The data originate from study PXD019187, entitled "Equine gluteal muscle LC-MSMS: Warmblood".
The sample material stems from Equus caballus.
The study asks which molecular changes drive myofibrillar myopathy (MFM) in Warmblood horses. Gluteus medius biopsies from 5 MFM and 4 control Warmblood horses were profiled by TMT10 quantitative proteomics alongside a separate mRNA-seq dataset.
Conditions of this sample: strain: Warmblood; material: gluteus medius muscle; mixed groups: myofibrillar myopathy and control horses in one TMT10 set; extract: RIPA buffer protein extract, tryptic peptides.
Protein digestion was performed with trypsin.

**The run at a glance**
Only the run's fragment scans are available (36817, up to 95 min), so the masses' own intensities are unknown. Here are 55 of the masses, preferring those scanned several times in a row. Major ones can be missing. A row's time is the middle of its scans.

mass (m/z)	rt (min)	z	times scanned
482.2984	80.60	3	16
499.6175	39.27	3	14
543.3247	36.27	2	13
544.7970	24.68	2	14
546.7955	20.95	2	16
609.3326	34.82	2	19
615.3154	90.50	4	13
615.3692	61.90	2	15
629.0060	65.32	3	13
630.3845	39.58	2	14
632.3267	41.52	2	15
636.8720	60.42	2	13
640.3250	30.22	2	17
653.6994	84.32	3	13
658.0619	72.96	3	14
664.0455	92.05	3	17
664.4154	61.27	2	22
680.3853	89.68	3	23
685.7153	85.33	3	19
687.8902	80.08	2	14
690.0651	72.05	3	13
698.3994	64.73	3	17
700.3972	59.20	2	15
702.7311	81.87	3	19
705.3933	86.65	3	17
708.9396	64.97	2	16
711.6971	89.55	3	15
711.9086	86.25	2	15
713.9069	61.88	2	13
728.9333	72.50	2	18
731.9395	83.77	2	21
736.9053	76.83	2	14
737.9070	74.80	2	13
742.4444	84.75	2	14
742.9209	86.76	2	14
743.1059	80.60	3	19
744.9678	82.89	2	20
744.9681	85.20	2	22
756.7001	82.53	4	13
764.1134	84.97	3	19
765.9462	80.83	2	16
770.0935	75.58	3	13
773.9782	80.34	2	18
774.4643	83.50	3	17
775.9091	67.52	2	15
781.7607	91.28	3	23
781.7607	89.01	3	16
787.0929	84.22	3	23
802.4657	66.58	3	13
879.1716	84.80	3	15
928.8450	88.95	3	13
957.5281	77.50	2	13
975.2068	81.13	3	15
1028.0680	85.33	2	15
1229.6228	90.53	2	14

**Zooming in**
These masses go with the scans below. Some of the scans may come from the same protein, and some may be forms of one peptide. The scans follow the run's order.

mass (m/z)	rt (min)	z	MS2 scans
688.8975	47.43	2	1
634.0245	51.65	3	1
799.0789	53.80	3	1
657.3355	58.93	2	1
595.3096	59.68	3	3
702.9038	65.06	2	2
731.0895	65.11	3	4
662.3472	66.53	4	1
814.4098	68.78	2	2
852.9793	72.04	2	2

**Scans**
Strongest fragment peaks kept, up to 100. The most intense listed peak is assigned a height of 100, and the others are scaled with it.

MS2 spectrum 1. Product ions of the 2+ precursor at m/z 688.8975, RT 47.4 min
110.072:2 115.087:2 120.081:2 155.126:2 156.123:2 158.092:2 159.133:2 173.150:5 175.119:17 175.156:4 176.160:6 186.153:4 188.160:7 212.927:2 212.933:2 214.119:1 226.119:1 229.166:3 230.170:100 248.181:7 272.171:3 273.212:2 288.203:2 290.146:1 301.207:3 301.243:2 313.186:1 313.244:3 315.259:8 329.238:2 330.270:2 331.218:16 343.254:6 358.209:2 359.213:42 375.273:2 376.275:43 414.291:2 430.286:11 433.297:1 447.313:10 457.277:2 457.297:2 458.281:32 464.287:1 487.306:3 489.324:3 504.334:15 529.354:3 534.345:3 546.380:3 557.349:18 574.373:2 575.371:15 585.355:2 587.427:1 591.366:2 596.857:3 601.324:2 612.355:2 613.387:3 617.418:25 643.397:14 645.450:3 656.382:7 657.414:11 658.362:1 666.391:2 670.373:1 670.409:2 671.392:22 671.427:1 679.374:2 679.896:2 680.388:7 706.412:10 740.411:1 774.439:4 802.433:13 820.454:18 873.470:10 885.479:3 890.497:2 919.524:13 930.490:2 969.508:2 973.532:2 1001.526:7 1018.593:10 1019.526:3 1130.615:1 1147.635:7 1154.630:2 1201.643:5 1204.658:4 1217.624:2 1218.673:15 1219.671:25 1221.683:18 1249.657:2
What each peak is:
intact tag: 230.170
y1: 376.275
b1: 359.213
b2: 458.281
b4: 671.392
b3: 557.349
y5: 820.454
a1: 331.218
y3: 575.371
y2: 504.334
a4: 643.397
b5: 802.433
y6: 919.524
a2: 430.286
y7: 1018.593
b6: 873.470
y4: 706.412
b7: 1001.526
precursor-NH3^2: 680.388
a5: 774.439
a3: 529.354
y2-NH3: 487.306
precursor-H2O^2: 679.896
a7: 973.532
VN internal: 214.119
VVN internal: 313.186
Suggested sequence: [+229.1629]-EVVNMAQK[+229.1629], confident
Protein: glutathione transferase (GSTA4, A0A3Q2GXS6)

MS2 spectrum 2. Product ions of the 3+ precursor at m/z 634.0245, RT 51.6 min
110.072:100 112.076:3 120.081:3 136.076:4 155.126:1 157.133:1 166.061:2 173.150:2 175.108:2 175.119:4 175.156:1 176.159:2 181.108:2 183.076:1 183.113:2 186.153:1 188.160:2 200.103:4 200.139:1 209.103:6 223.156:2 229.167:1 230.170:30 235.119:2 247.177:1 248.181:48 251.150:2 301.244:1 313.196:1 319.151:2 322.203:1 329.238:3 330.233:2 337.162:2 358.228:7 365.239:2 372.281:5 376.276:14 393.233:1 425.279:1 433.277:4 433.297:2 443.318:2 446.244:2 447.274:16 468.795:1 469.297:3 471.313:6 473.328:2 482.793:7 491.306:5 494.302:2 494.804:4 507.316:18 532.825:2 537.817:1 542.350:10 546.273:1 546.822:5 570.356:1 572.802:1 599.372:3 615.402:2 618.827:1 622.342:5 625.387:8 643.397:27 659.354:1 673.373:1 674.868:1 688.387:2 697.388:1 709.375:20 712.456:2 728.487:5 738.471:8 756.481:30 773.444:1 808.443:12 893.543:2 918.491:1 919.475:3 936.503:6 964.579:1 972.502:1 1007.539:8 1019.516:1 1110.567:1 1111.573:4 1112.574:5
What each peak is:
immonium H: 110.072
intact tag: 230.170
b5: 756.481
b4: 643.397
y4: 709.375
y2: 507.316
b6^2: 447.274
y1: 376.276
y5: 808.443
b3: 542.350
y7: 1007.539
b4-H2O: 625.387
b5-H2O: 738.471
b7^2: 482.793
b1: 358.228
HA internal: 209.103
b2: 471.313
y6: 936.503
y3: 622.342
a5: 728.487
b8^2: 546.822
AQ internal: 200.103
y6-NH3: 919.475
HA-CO internal: 181.108
HAQ internal: 337.162
b6: 893.543
a4: 615.402
LH internal: 251.150
a1: 330.233
b11-H2O^2: 688.387
LH-CO internal: 223.156
a2: 443.318
y6-H2O: 918.491
b7: 964.579
y8^2: 572.802
b8-H2O^2: 537.817
b11^2: 697.388
Suggested sequence: [+229.1629]-QIATLHAQVSDMK[+229.1629], confident
Protein: Myosin-9 (MYH9, F6X485)

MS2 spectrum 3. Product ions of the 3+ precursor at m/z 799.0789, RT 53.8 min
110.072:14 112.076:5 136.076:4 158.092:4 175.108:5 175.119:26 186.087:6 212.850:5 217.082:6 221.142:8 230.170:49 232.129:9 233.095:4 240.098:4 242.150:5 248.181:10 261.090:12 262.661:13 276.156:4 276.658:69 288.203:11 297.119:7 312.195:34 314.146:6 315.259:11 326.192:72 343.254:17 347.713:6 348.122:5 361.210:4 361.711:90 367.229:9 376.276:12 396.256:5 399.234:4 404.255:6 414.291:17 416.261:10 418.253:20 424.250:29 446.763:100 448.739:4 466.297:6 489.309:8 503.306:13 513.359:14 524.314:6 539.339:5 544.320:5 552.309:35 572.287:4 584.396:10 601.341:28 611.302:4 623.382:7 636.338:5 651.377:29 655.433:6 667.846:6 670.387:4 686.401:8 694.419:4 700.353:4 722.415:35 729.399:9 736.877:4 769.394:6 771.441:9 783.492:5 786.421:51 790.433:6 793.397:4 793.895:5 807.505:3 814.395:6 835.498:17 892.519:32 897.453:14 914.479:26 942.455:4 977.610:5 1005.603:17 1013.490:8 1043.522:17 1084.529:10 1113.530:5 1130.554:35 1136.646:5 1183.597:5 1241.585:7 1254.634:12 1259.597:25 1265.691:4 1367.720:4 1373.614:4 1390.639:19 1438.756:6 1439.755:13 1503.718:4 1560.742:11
What each peak is:
b7^2: 446.763
b5^2: 361.711
b4^2: 326.192
b3^2: 276.658
y7: 786.421
intact tag: 230.170
b3: 552.309
b5: 722.415
y10: 1130.554
b7: 892.519
b2: 424.250
b4: 651.377
y5: 601.341
y1: 175.119
y8: 914.479
y11: 1259.597
b6^2: 418.253
y12: 1390.639
y9: 1043.522
b6: 835.498
b8: 1005.603
y8-NH3: 897.453
immonium H: 110.072
b8^2: 503.306
ME internal: 261.090
y2: 288.203
y14: 1560.742
y3: 416.261
y6: 729.399
y11-H2O: 1241.585
a4: 623.382
y7-NH3: 769.394
QG internal: 186.087
ES internal: 217.082
QGQ internal: 314.146
a3: 524.314
QL internal: 242.150
a2: 396.256
b9: 1136.646
a8: 977.610
y4: 544.320
y10-NH3: 1113.530
MES internal: 348.122
y3-NH3: 399.234
y1-NH3: 158.092
a5: 694.419
ME-CO internal: 233.095
y13: 1503.718
b10: 1265.691
y12-NH3: 1373.614
a6: 807.505
Suggested sequence: [+229.1629]-GHQVALGLMESEQGQGQQLR, confident
Protein: Secernin-2 (SCRN2, F7BCV1)

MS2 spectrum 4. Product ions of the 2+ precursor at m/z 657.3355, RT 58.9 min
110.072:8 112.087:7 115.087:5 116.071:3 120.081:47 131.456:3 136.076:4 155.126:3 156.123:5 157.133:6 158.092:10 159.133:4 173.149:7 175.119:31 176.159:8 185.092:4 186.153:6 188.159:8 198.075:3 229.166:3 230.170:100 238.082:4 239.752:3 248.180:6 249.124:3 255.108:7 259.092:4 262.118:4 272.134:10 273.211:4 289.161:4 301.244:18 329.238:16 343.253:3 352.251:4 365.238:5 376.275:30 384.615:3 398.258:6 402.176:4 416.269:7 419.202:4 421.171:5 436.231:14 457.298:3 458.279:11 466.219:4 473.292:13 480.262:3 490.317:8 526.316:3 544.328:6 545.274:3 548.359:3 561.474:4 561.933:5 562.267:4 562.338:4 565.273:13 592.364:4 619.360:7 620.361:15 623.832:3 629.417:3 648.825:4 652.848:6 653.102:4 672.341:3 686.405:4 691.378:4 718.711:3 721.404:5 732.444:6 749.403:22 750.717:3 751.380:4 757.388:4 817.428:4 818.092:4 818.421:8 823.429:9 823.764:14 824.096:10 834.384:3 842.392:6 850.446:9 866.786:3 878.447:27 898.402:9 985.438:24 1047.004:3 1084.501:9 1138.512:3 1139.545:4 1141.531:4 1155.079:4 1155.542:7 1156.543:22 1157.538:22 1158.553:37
What each peak is:
intact tag: 230.170
immonium F: 120.081
y1: 175.119
b6: 878.447
y8: 985.438
b5: 749.403
a1: 301.244
b1: 329.238
b4: 620.361
y3: 436.231
y4: 565.273
b3: 473.292
y2-NH3: 272.134
y1-NH3: 158.092
y7: 898.402
a6: 850.446
b2: 416.269
immonium R-NH3: 112.087
b2-H2O: 398.258
a5: 721.404
SGFE internal: 421.171
y3-NH3: 419.202
a4: 592.364
y2: 289.161
precursor-NH3^2: 648.825
Suggested sequence: [+229.1629]-VSGFEEFNR, confident
Protein: Thioredoxin domain-containing protein 17 (TXNDC17, A0A9L0RY71)

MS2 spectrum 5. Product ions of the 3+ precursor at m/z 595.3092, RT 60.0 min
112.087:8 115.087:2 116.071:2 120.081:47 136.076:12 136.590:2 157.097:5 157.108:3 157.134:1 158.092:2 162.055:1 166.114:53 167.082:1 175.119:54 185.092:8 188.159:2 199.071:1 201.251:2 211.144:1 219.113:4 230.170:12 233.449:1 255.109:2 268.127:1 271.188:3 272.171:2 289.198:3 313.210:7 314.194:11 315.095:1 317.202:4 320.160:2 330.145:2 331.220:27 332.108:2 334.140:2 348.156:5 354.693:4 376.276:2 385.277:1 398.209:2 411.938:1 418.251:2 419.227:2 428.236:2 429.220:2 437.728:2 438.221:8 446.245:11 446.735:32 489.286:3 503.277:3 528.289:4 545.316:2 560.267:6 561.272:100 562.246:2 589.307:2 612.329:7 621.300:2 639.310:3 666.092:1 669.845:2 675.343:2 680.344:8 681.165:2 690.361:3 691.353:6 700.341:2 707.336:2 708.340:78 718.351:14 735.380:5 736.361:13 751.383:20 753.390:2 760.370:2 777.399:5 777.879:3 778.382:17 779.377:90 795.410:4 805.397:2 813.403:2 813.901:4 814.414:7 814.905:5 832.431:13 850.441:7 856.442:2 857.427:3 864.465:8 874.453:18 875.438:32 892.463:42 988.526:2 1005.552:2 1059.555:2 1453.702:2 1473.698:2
What each peak is:
b3: 561.272
b5: 779.377
b4: 708.340
y1: 175.119
y2^2: 166.114
immonium F: 120.081
b6: 892.463
y7-NH3: 875.438
y7^2: 446.735
y2: 331.220
a5: 751.383
b6-H2O: 874.453
y6-NH3: 778.382
PSYVDR internal: 718.351
intact tag: 230.170
immonium Y: 136.076
y2-NH3: 314.194
b2: 446.245
a4: 680.344
y7-NH3^2: 438.221
PS internal: 185.092
a6: 864.465
immonium R-NH3: 112.087
y10^2: 612.329
y2-H2O: 313.210
y5-NH3: 691.353
PSY internal: 348.156
PS-CO internal: 157.097
y6-H2O: 777.399
y5^2: 354.693
b1: 317.202
FA internal: 219.113
y6: 795.410
y4-NH3: 528.289
y1-H2O: 157.108
y8^2: 503.277
PSY-H2O internal: 330.145
PSYVD internal: 562.246
y6^2: 398.209
b11: 1453.702
y8-NH3: 988.526
y9-NH3: 1059.555
y3-NH3: 429.220
y1-NH3: 158.092
b2-H2O: 428.236
a2: 418.251
y7-H2O^2: 437.728
DFA internal: 334.140
y11^2: 669.845
y4: 545.316
y8: 1005.552
precursor-H2O^3: 589.307
LP internal: 211.144
PS-H2O internal: 167.082
Suggested sequence: [+229.1629]-SEDFALPSYVDRR, confident
Protein: Cytochrome c oxidase subunit 4 isoform 1, mitochondrial (COX4I1, F6ZKC8)

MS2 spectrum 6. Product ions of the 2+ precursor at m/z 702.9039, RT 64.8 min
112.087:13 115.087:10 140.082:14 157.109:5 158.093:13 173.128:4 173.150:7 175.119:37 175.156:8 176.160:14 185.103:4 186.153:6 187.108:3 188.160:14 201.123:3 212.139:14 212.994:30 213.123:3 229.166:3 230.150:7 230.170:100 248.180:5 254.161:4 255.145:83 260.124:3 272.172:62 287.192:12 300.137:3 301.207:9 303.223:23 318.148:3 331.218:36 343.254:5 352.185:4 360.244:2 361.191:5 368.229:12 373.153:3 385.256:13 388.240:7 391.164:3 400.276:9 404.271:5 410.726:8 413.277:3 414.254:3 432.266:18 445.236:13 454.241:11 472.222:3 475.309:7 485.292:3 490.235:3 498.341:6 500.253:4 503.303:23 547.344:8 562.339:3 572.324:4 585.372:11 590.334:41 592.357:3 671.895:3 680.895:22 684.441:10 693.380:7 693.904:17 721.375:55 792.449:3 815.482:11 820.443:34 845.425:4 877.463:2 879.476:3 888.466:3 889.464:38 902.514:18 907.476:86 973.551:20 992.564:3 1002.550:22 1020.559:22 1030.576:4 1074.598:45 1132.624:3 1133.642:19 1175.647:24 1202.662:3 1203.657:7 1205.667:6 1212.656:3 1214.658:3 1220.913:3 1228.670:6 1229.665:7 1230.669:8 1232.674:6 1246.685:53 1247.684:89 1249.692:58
What each peak is:
intact tag: 230.170
b7: 907.476
y2-NH3: 255.145
y2: 272.172
b5: 721.375
y10: 1074.598
b4: 590.334
b7-H2O: 889.464
y1: 175.119
b1: 331.218
b6: 820.443
a1: 303.223
b3: 503.303
b8-H2O: 1002.550
b8: 1020.559
y9: 973.551
b9: 1133.642
y8: 902.514
b2: 432.266
precursor-H2O^2: 693.904
immonium R-NH3: 112.087
y1-NH3: 158.093
y3: 385.256
y3-NH3: 368.229
y7: 815.482
y5: 585.372
y6: 684.441
a3: 475.309
a5: 693.380
y4: 498.341
a2: 404.271
y1-H2O: 157.109
b4-H2O: 572.324
SI-CO internal: 173.128
y2-H2O: 254.161
SMV-H2O internal: 300.137
a4: 562.339
a8: 992.564
b3-H2O: 485.292
b2-H2O: 414.254
VSIL internal: 413.277
VS internal: 187.108
a6: 792.449
TASM internal: 391.164
TAS internal: 260.124
a7: 879.476
SI internal: 201.123
SMV internal: 318.148
Suggested sequence: [+229.1629]-TTASMVSILPR, confident
Protein: Secernin-2 (SCRN2, F7BCV1)

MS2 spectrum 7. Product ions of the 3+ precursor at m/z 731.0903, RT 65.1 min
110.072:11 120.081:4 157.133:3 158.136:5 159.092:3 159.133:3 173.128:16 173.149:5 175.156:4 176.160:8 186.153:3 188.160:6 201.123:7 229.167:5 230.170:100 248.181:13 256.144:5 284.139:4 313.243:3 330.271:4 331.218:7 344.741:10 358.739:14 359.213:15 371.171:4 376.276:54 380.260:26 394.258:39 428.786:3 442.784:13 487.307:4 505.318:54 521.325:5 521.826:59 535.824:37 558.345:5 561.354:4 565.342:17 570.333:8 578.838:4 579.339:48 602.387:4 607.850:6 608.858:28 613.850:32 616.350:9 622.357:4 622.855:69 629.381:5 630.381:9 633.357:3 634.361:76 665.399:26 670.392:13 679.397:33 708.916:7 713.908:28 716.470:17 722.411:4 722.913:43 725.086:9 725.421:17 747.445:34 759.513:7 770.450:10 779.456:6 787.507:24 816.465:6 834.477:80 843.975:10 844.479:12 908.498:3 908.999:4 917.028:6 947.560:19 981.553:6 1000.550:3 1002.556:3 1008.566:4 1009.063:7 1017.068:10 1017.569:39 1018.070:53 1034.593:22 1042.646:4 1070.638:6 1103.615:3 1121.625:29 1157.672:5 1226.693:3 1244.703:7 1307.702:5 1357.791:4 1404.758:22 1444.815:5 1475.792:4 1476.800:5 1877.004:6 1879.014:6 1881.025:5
What each peak is:
intact tag: 230.170
y5: 834.477
y3: 634.361
b7^2: 622.855
y2: 505.318
y1: 376.276
b6^2: 579.339
b9^2: 722.913
y7-NH3: 1017.569
b3^2: 394.258
b5^2: 535.824
y4: 747.445
b8^2: 679.397
b7-H2O^2: 613.850
y8: 1121.625
b9-H2O^2: 713.908
b3: 787.507
y7: 1034.593
y10: 1404.758
y6: 947.560
precursor-NH3^3: 725.421
b2: 716.470
SL-CO internal: 173.128
b1: 359.213
b2^2: 358.739
b8-H2O^2: 670.392
b4^2: 442.784
b11^2 isotope: 844.479
b10-H2O^2: 770.450
b11^2: 843.975
precursor-H2O^3: 725.086
y3-H2O: 616.350
b6-H2O^2: 570.333
b7: 1244.703
a1: 331.218
SL internal: 201.123
a3: 759.513
b5: 1070.638
y5-H2O: 816.465
y12^2: 917.028
b10^2: 779.456
y9: 1307.702
b6: 1157.672
PW-CO internal: 256.144
y11 isotope: 1476.800
b9: 1444.815
y2-H2O: 487.307
PW internal: 284.139
a5: 1042.646
b8: 1357.791
PWS internal: 371.171
b12^2 isotope: 908.999
y11: 1475.792
b7-H2O: 1226.693
b12^2: 908.498
immonium W: 159.092
y8-H2O: 1103.615
Suggested sequence: [+229.1629]-EK[+229.1629]APWSSLSIEEK[+229.1629], confident
Protein: Cytochrome c oxidase subunit 4 isoform 1, mitochondrial (COX4I1, F6ZKC8)

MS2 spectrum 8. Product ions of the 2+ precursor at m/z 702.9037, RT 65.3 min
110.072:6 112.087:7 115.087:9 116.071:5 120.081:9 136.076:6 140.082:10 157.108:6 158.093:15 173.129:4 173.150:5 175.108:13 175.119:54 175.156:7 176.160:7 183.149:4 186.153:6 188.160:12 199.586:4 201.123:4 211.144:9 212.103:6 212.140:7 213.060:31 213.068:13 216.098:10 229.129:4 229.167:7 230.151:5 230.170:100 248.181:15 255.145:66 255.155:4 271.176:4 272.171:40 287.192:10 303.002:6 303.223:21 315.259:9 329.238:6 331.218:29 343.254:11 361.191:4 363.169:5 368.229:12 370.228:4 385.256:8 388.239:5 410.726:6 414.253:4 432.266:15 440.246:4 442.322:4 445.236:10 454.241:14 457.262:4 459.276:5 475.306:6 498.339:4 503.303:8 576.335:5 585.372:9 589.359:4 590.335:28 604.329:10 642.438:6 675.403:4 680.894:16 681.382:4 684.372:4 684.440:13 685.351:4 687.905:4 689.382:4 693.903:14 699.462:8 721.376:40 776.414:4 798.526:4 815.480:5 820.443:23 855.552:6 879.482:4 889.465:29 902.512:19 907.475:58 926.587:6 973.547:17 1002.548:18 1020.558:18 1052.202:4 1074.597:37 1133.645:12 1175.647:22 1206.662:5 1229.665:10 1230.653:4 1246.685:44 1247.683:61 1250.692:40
The same precursor as scan 6 and at about the same time. Shared peaks include that scan's y3, y4, y5, y6, y7, y8, y9 and y10.
What each peak is:
intact tag: 230.170
y2-NH3: 255.145
b7: 907.475
y1: 175.119
b5: 721.376
y2: 272.171
y10: 1074.597
b1: 331.218
b7-H2O: 889.465
b4: 590.335
b6: 820.443
a1: 303.223
y8: 902.512
b8: 1020.558
b8-H2O: 1002.548
y9: 973.547
b2: 432.266
y1-NH3: 158.093
precursor-H2O^2: 693.903
y6: 684.440
y3-NH3: 368.229
b9: 1133.645
y5: 585.372
LP internal: 211.144
b3: 503.303
y3: 385.256
immonium R-NH3: 112.087
a3: 475.306
y1-H2O: 157.108
y7: 815.480
a7: 879.482
LP-CO internal: 183.149
SI-CO internal: 173.129
y4: 498.339
SI internal: 201.123
b2-H2O: 414.253
Suggested sequence: [+229.1629]-TTASMVSILPR, confident
Protein: Secernin-2 (SCRN2, F7BCV1)

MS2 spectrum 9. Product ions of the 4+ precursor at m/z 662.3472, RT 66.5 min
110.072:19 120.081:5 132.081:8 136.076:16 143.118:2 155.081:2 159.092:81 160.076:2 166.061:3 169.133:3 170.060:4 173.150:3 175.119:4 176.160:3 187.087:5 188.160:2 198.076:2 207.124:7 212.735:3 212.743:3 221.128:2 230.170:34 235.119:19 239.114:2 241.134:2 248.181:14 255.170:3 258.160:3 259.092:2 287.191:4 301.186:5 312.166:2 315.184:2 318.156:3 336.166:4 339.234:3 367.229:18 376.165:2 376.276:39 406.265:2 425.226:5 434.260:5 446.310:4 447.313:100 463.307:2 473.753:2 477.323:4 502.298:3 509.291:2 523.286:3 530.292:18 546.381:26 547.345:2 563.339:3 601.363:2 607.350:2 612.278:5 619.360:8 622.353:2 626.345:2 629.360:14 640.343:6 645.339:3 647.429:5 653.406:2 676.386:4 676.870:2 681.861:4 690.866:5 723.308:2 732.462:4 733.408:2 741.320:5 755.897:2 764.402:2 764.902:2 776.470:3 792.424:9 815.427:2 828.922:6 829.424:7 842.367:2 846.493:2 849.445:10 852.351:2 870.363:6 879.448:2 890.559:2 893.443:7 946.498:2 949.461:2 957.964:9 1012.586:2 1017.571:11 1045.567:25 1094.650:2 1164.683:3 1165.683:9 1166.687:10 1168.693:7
What each peak is:
y2: 447.313
immonium W: 159.092
y1: 376.276
intact tag: 230.170
y3: 546.381
b7: 1045.567
PH internal: 235.119
immonium H: 110.072
b1: 367.229
b2: 530.292
immonium Y: 136.076
b3: 629.360
a7: 1017.571
b5: 849.445
b4: 792.424
b14^2: 957.964
PH-CO internal: 207.124
b12^2 isotope: 829.424
b13^2: 893.443
b9^2: 640.343
b12^2: 828.922
PHTFEE internal: 741.320
b10^2: 690.866
immonium F: 120.081
PHTFE internal: 612.278
b5^2: 425.226
PHT internal: 336.166
b10-H2O^2: 681.861
y4: 732.462
a2: 502.298
a1: 339.234
PHT-H2O internal: 318.156
b7^2: 523.286
a3: 601.363
b6^2: 473.753
b11^2 isotope: 764.902
b11^2: 764.402
b6: 946.498
EE internal: 259.092
HT internal: 239.114
b3^2: 315.184
GP internal: 155.081
Suggested sequence: [+229.1629]-HYVYGPVPHTFEEEWVAK[+229.1629], confident
Protein: Cytochrome c oxidase subunit 4 isoform 1, mitochondrial (COX4I1, F6ZKC8)
Probable second peptide in the scan: [+229.1629]-GFIEGLTK[+229.1629], 2+, precursor 661.90. Ions: b2 434.260, y2 477.323, b3 547.345, y4 647.429, b4 676.386, b5 733.408, y5 776.470, b6 846.493

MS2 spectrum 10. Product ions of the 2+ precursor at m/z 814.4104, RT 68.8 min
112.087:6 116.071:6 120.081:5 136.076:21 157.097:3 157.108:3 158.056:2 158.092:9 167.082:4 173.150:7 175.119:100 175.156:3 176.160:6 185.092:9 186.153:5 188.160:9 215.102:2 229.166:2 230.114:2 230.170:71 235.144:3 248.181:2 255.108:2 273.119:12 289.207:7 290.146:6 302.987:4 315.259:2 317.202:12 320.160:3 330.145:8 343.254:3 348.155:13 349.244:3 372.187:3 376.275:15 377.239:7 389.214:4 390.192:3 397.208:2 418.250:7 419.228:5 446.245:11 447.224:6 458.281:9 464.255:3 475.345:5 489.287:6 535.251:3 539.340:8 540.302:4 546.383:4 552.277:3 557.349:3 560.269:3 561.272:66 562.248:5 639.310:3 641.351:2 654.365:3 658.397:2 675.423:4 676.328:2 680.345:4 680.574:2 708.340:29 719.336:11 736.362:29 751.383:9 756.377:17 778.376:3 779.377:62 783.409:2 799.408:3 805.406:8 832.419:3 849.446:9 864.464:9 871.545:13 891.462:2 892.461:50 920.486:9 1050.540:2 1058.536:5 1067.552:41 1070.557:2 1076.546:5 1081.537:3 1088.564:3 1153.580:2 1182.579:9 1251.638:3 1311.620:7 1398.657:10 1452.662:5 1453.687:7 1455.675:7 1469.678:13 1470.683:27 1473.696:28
Against scan 5, the neutral mass is about 156.10 Da lighter. Shared peaks include that scan's b1, b2, b3, b4, b5, b6 and y1. Moved by the same mass: that scan's y4 to 389.214 (y3 here), y6 to 639.310 (y5 here), y8 to 849.446 (y7 here).
What each peak is:
y1: 175.119
intact tag: 230.170
b3: 561.272
b5: 779.377
b6: 892.461
y9: 1067.552
y6: 736.362
b4: 708.340
immonium Y: 136.076
PSY internal: 348.155
y2-NH3: 273.119
b1: 317.202
y6-NH3: 719.336
b2: 446.245
y1-NH3: 158.092
y8: 920.486
a6: 864.464
y10: 1182.579
y7: 849.446
PS internal: 185.092
a5: 751.383
PSY-H2O internal: 330.145
precursor-H2O^2: 805.406
a1: 289.207
a2: 418.250
y11: 1311.620
y2: 290.146
immonium R-NH3: 112.087
DFAL internal: 447.224
PSYVD internal: 562.248
b8-H2O: 1058.536
immonium F: 120.081
b8: 1076.546
y3: 389.214
a4: 680.345
PS-H2O internal: 167.082
y4: 552.277
y5: 639.310
y4-NH3: 535.251
PS-CO internal: 157.097
y3-NH3: 372.187
y1-H2O: 157.108
y7-NH3: 832.419
VD internal: 215.102
Suggested sequence: [+229.1629]-SEDFALPSYVDR, confident
Protein: Cytochrome c oxidase subunit 4 isoform 1, mitochondrial (COX4I1, F6ZKC8)

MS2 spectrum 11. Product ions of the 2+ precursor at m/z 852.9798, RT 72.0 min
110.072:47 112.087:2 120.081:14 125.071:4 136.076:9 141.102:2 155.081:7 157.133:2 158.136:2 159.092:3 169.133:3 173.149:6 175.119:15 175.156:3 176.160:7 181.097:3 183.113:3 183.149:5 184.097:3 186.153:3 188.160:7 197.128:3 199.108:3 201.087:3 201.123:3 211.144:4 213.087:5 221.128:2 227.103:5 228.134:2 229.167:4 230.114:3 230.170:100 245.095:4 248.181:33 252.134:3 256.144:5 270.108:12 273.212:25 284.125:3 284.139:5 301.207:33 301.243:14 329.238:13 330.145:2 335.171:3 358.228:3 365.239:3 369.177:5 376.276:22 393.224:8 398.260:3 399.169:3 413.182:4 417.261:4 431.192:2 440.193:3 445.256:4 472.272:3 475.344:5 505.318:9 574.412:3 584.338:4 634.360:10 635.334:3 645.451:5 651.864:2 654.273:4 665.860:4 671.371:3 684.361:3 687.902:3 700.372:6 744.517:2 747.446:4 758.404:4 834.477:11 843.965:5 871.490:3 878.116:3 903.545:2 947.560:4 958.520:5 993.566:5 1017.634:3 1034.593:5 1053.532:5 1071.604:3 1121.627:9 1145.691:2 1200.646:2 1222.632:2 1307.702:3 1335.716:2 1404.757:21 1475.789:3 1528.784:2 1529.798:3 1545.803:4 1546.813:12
Compared with scan 7, the neutral mass is about 486.30 Da lighter. Shared peaks include that scan's y3, y4, y5, y6, y7, y8, y9 and y10. Moved by the same mass: that scan's b3 to 301.207 (b1 here), b5 to 584.338 (b3 here), b6 to 671.371 (b4 here), b7 to 758.404 (b5 here), b8 to 871.490 (b6 here).
What each peak is:
intact tag: 230.170
b1: 301.207
a1: 273.212
y1: 376.276
y10: 1404.757
y5: 834.477
y3: 634.360
y2: 505.318
y8: 1121.627
y7: 1034.593
b7: 958.520
b5: 758.404
y6: 947.560
y4: 747.446
b3: 584.338
b4: 671.371
y9: 1307.702
b6: 871.490
immonium W: 159.092
b2: 398.260
b8: 1071.604
b9: 1200.646
Suggested sequence: [+229.1629]-APWSSLSIEEK[+229.1629], confident
Protein: Cytochrome c oxidase subunit 4 isoform 1, mitochondrial (COX4I1, F6ZKC8)

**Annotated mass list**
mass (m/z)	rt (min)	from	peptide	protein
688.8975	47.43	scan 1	[+229.1629]-EVVNMAQK[+229.1629]	GSTA4
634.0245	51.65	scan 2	[+229.1629]-QIATLHAQVSDMK[+229.1629]	MYH9
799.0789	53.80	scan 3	[+229.1629]-GHQVALGLMESEQGQGQQLR	SCRN2
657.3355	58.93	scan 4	[+229.1629]-VSGFEEFNR	TXNDC17
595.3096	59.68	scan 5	[+229.1629]-SEDFALPSYVDRR	COX4I1
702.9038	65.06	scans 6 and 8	[+229.1629]-TTASMVSILPR	SCRN2
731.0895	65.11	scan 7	[+229.1629]-EK[+229.1629]APWSSLSIEEK[+229.1629]	COX4I1
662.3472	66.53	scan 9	[+229.1629]-HYVYGPVPHTFEEEWVAK[+229.1629]	COX4I1
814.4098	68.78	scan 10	[+229.1629]-SEDFALPSYVDR	COX4I1
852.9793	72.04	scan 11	[+229.1629]-APWSSLSIEEK[+229.1629]	COX4I1

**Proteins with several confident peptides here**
- Scans 3, 6 and 8: 2 peptides of Secernin-2 (SCRN2, F7BCV1). These scans cover residues 293-303 and 369-388 of its 433 residues.
- Scans 5, 7, 9, 10 and 11: 5 peptides of Cytochrome c oxidase subunit 4 isoform 1, mitochondrial (COX4I1, F6ZKC8). These scans cover residues 186-198, 222-234 and 279-296 of its 325 residues.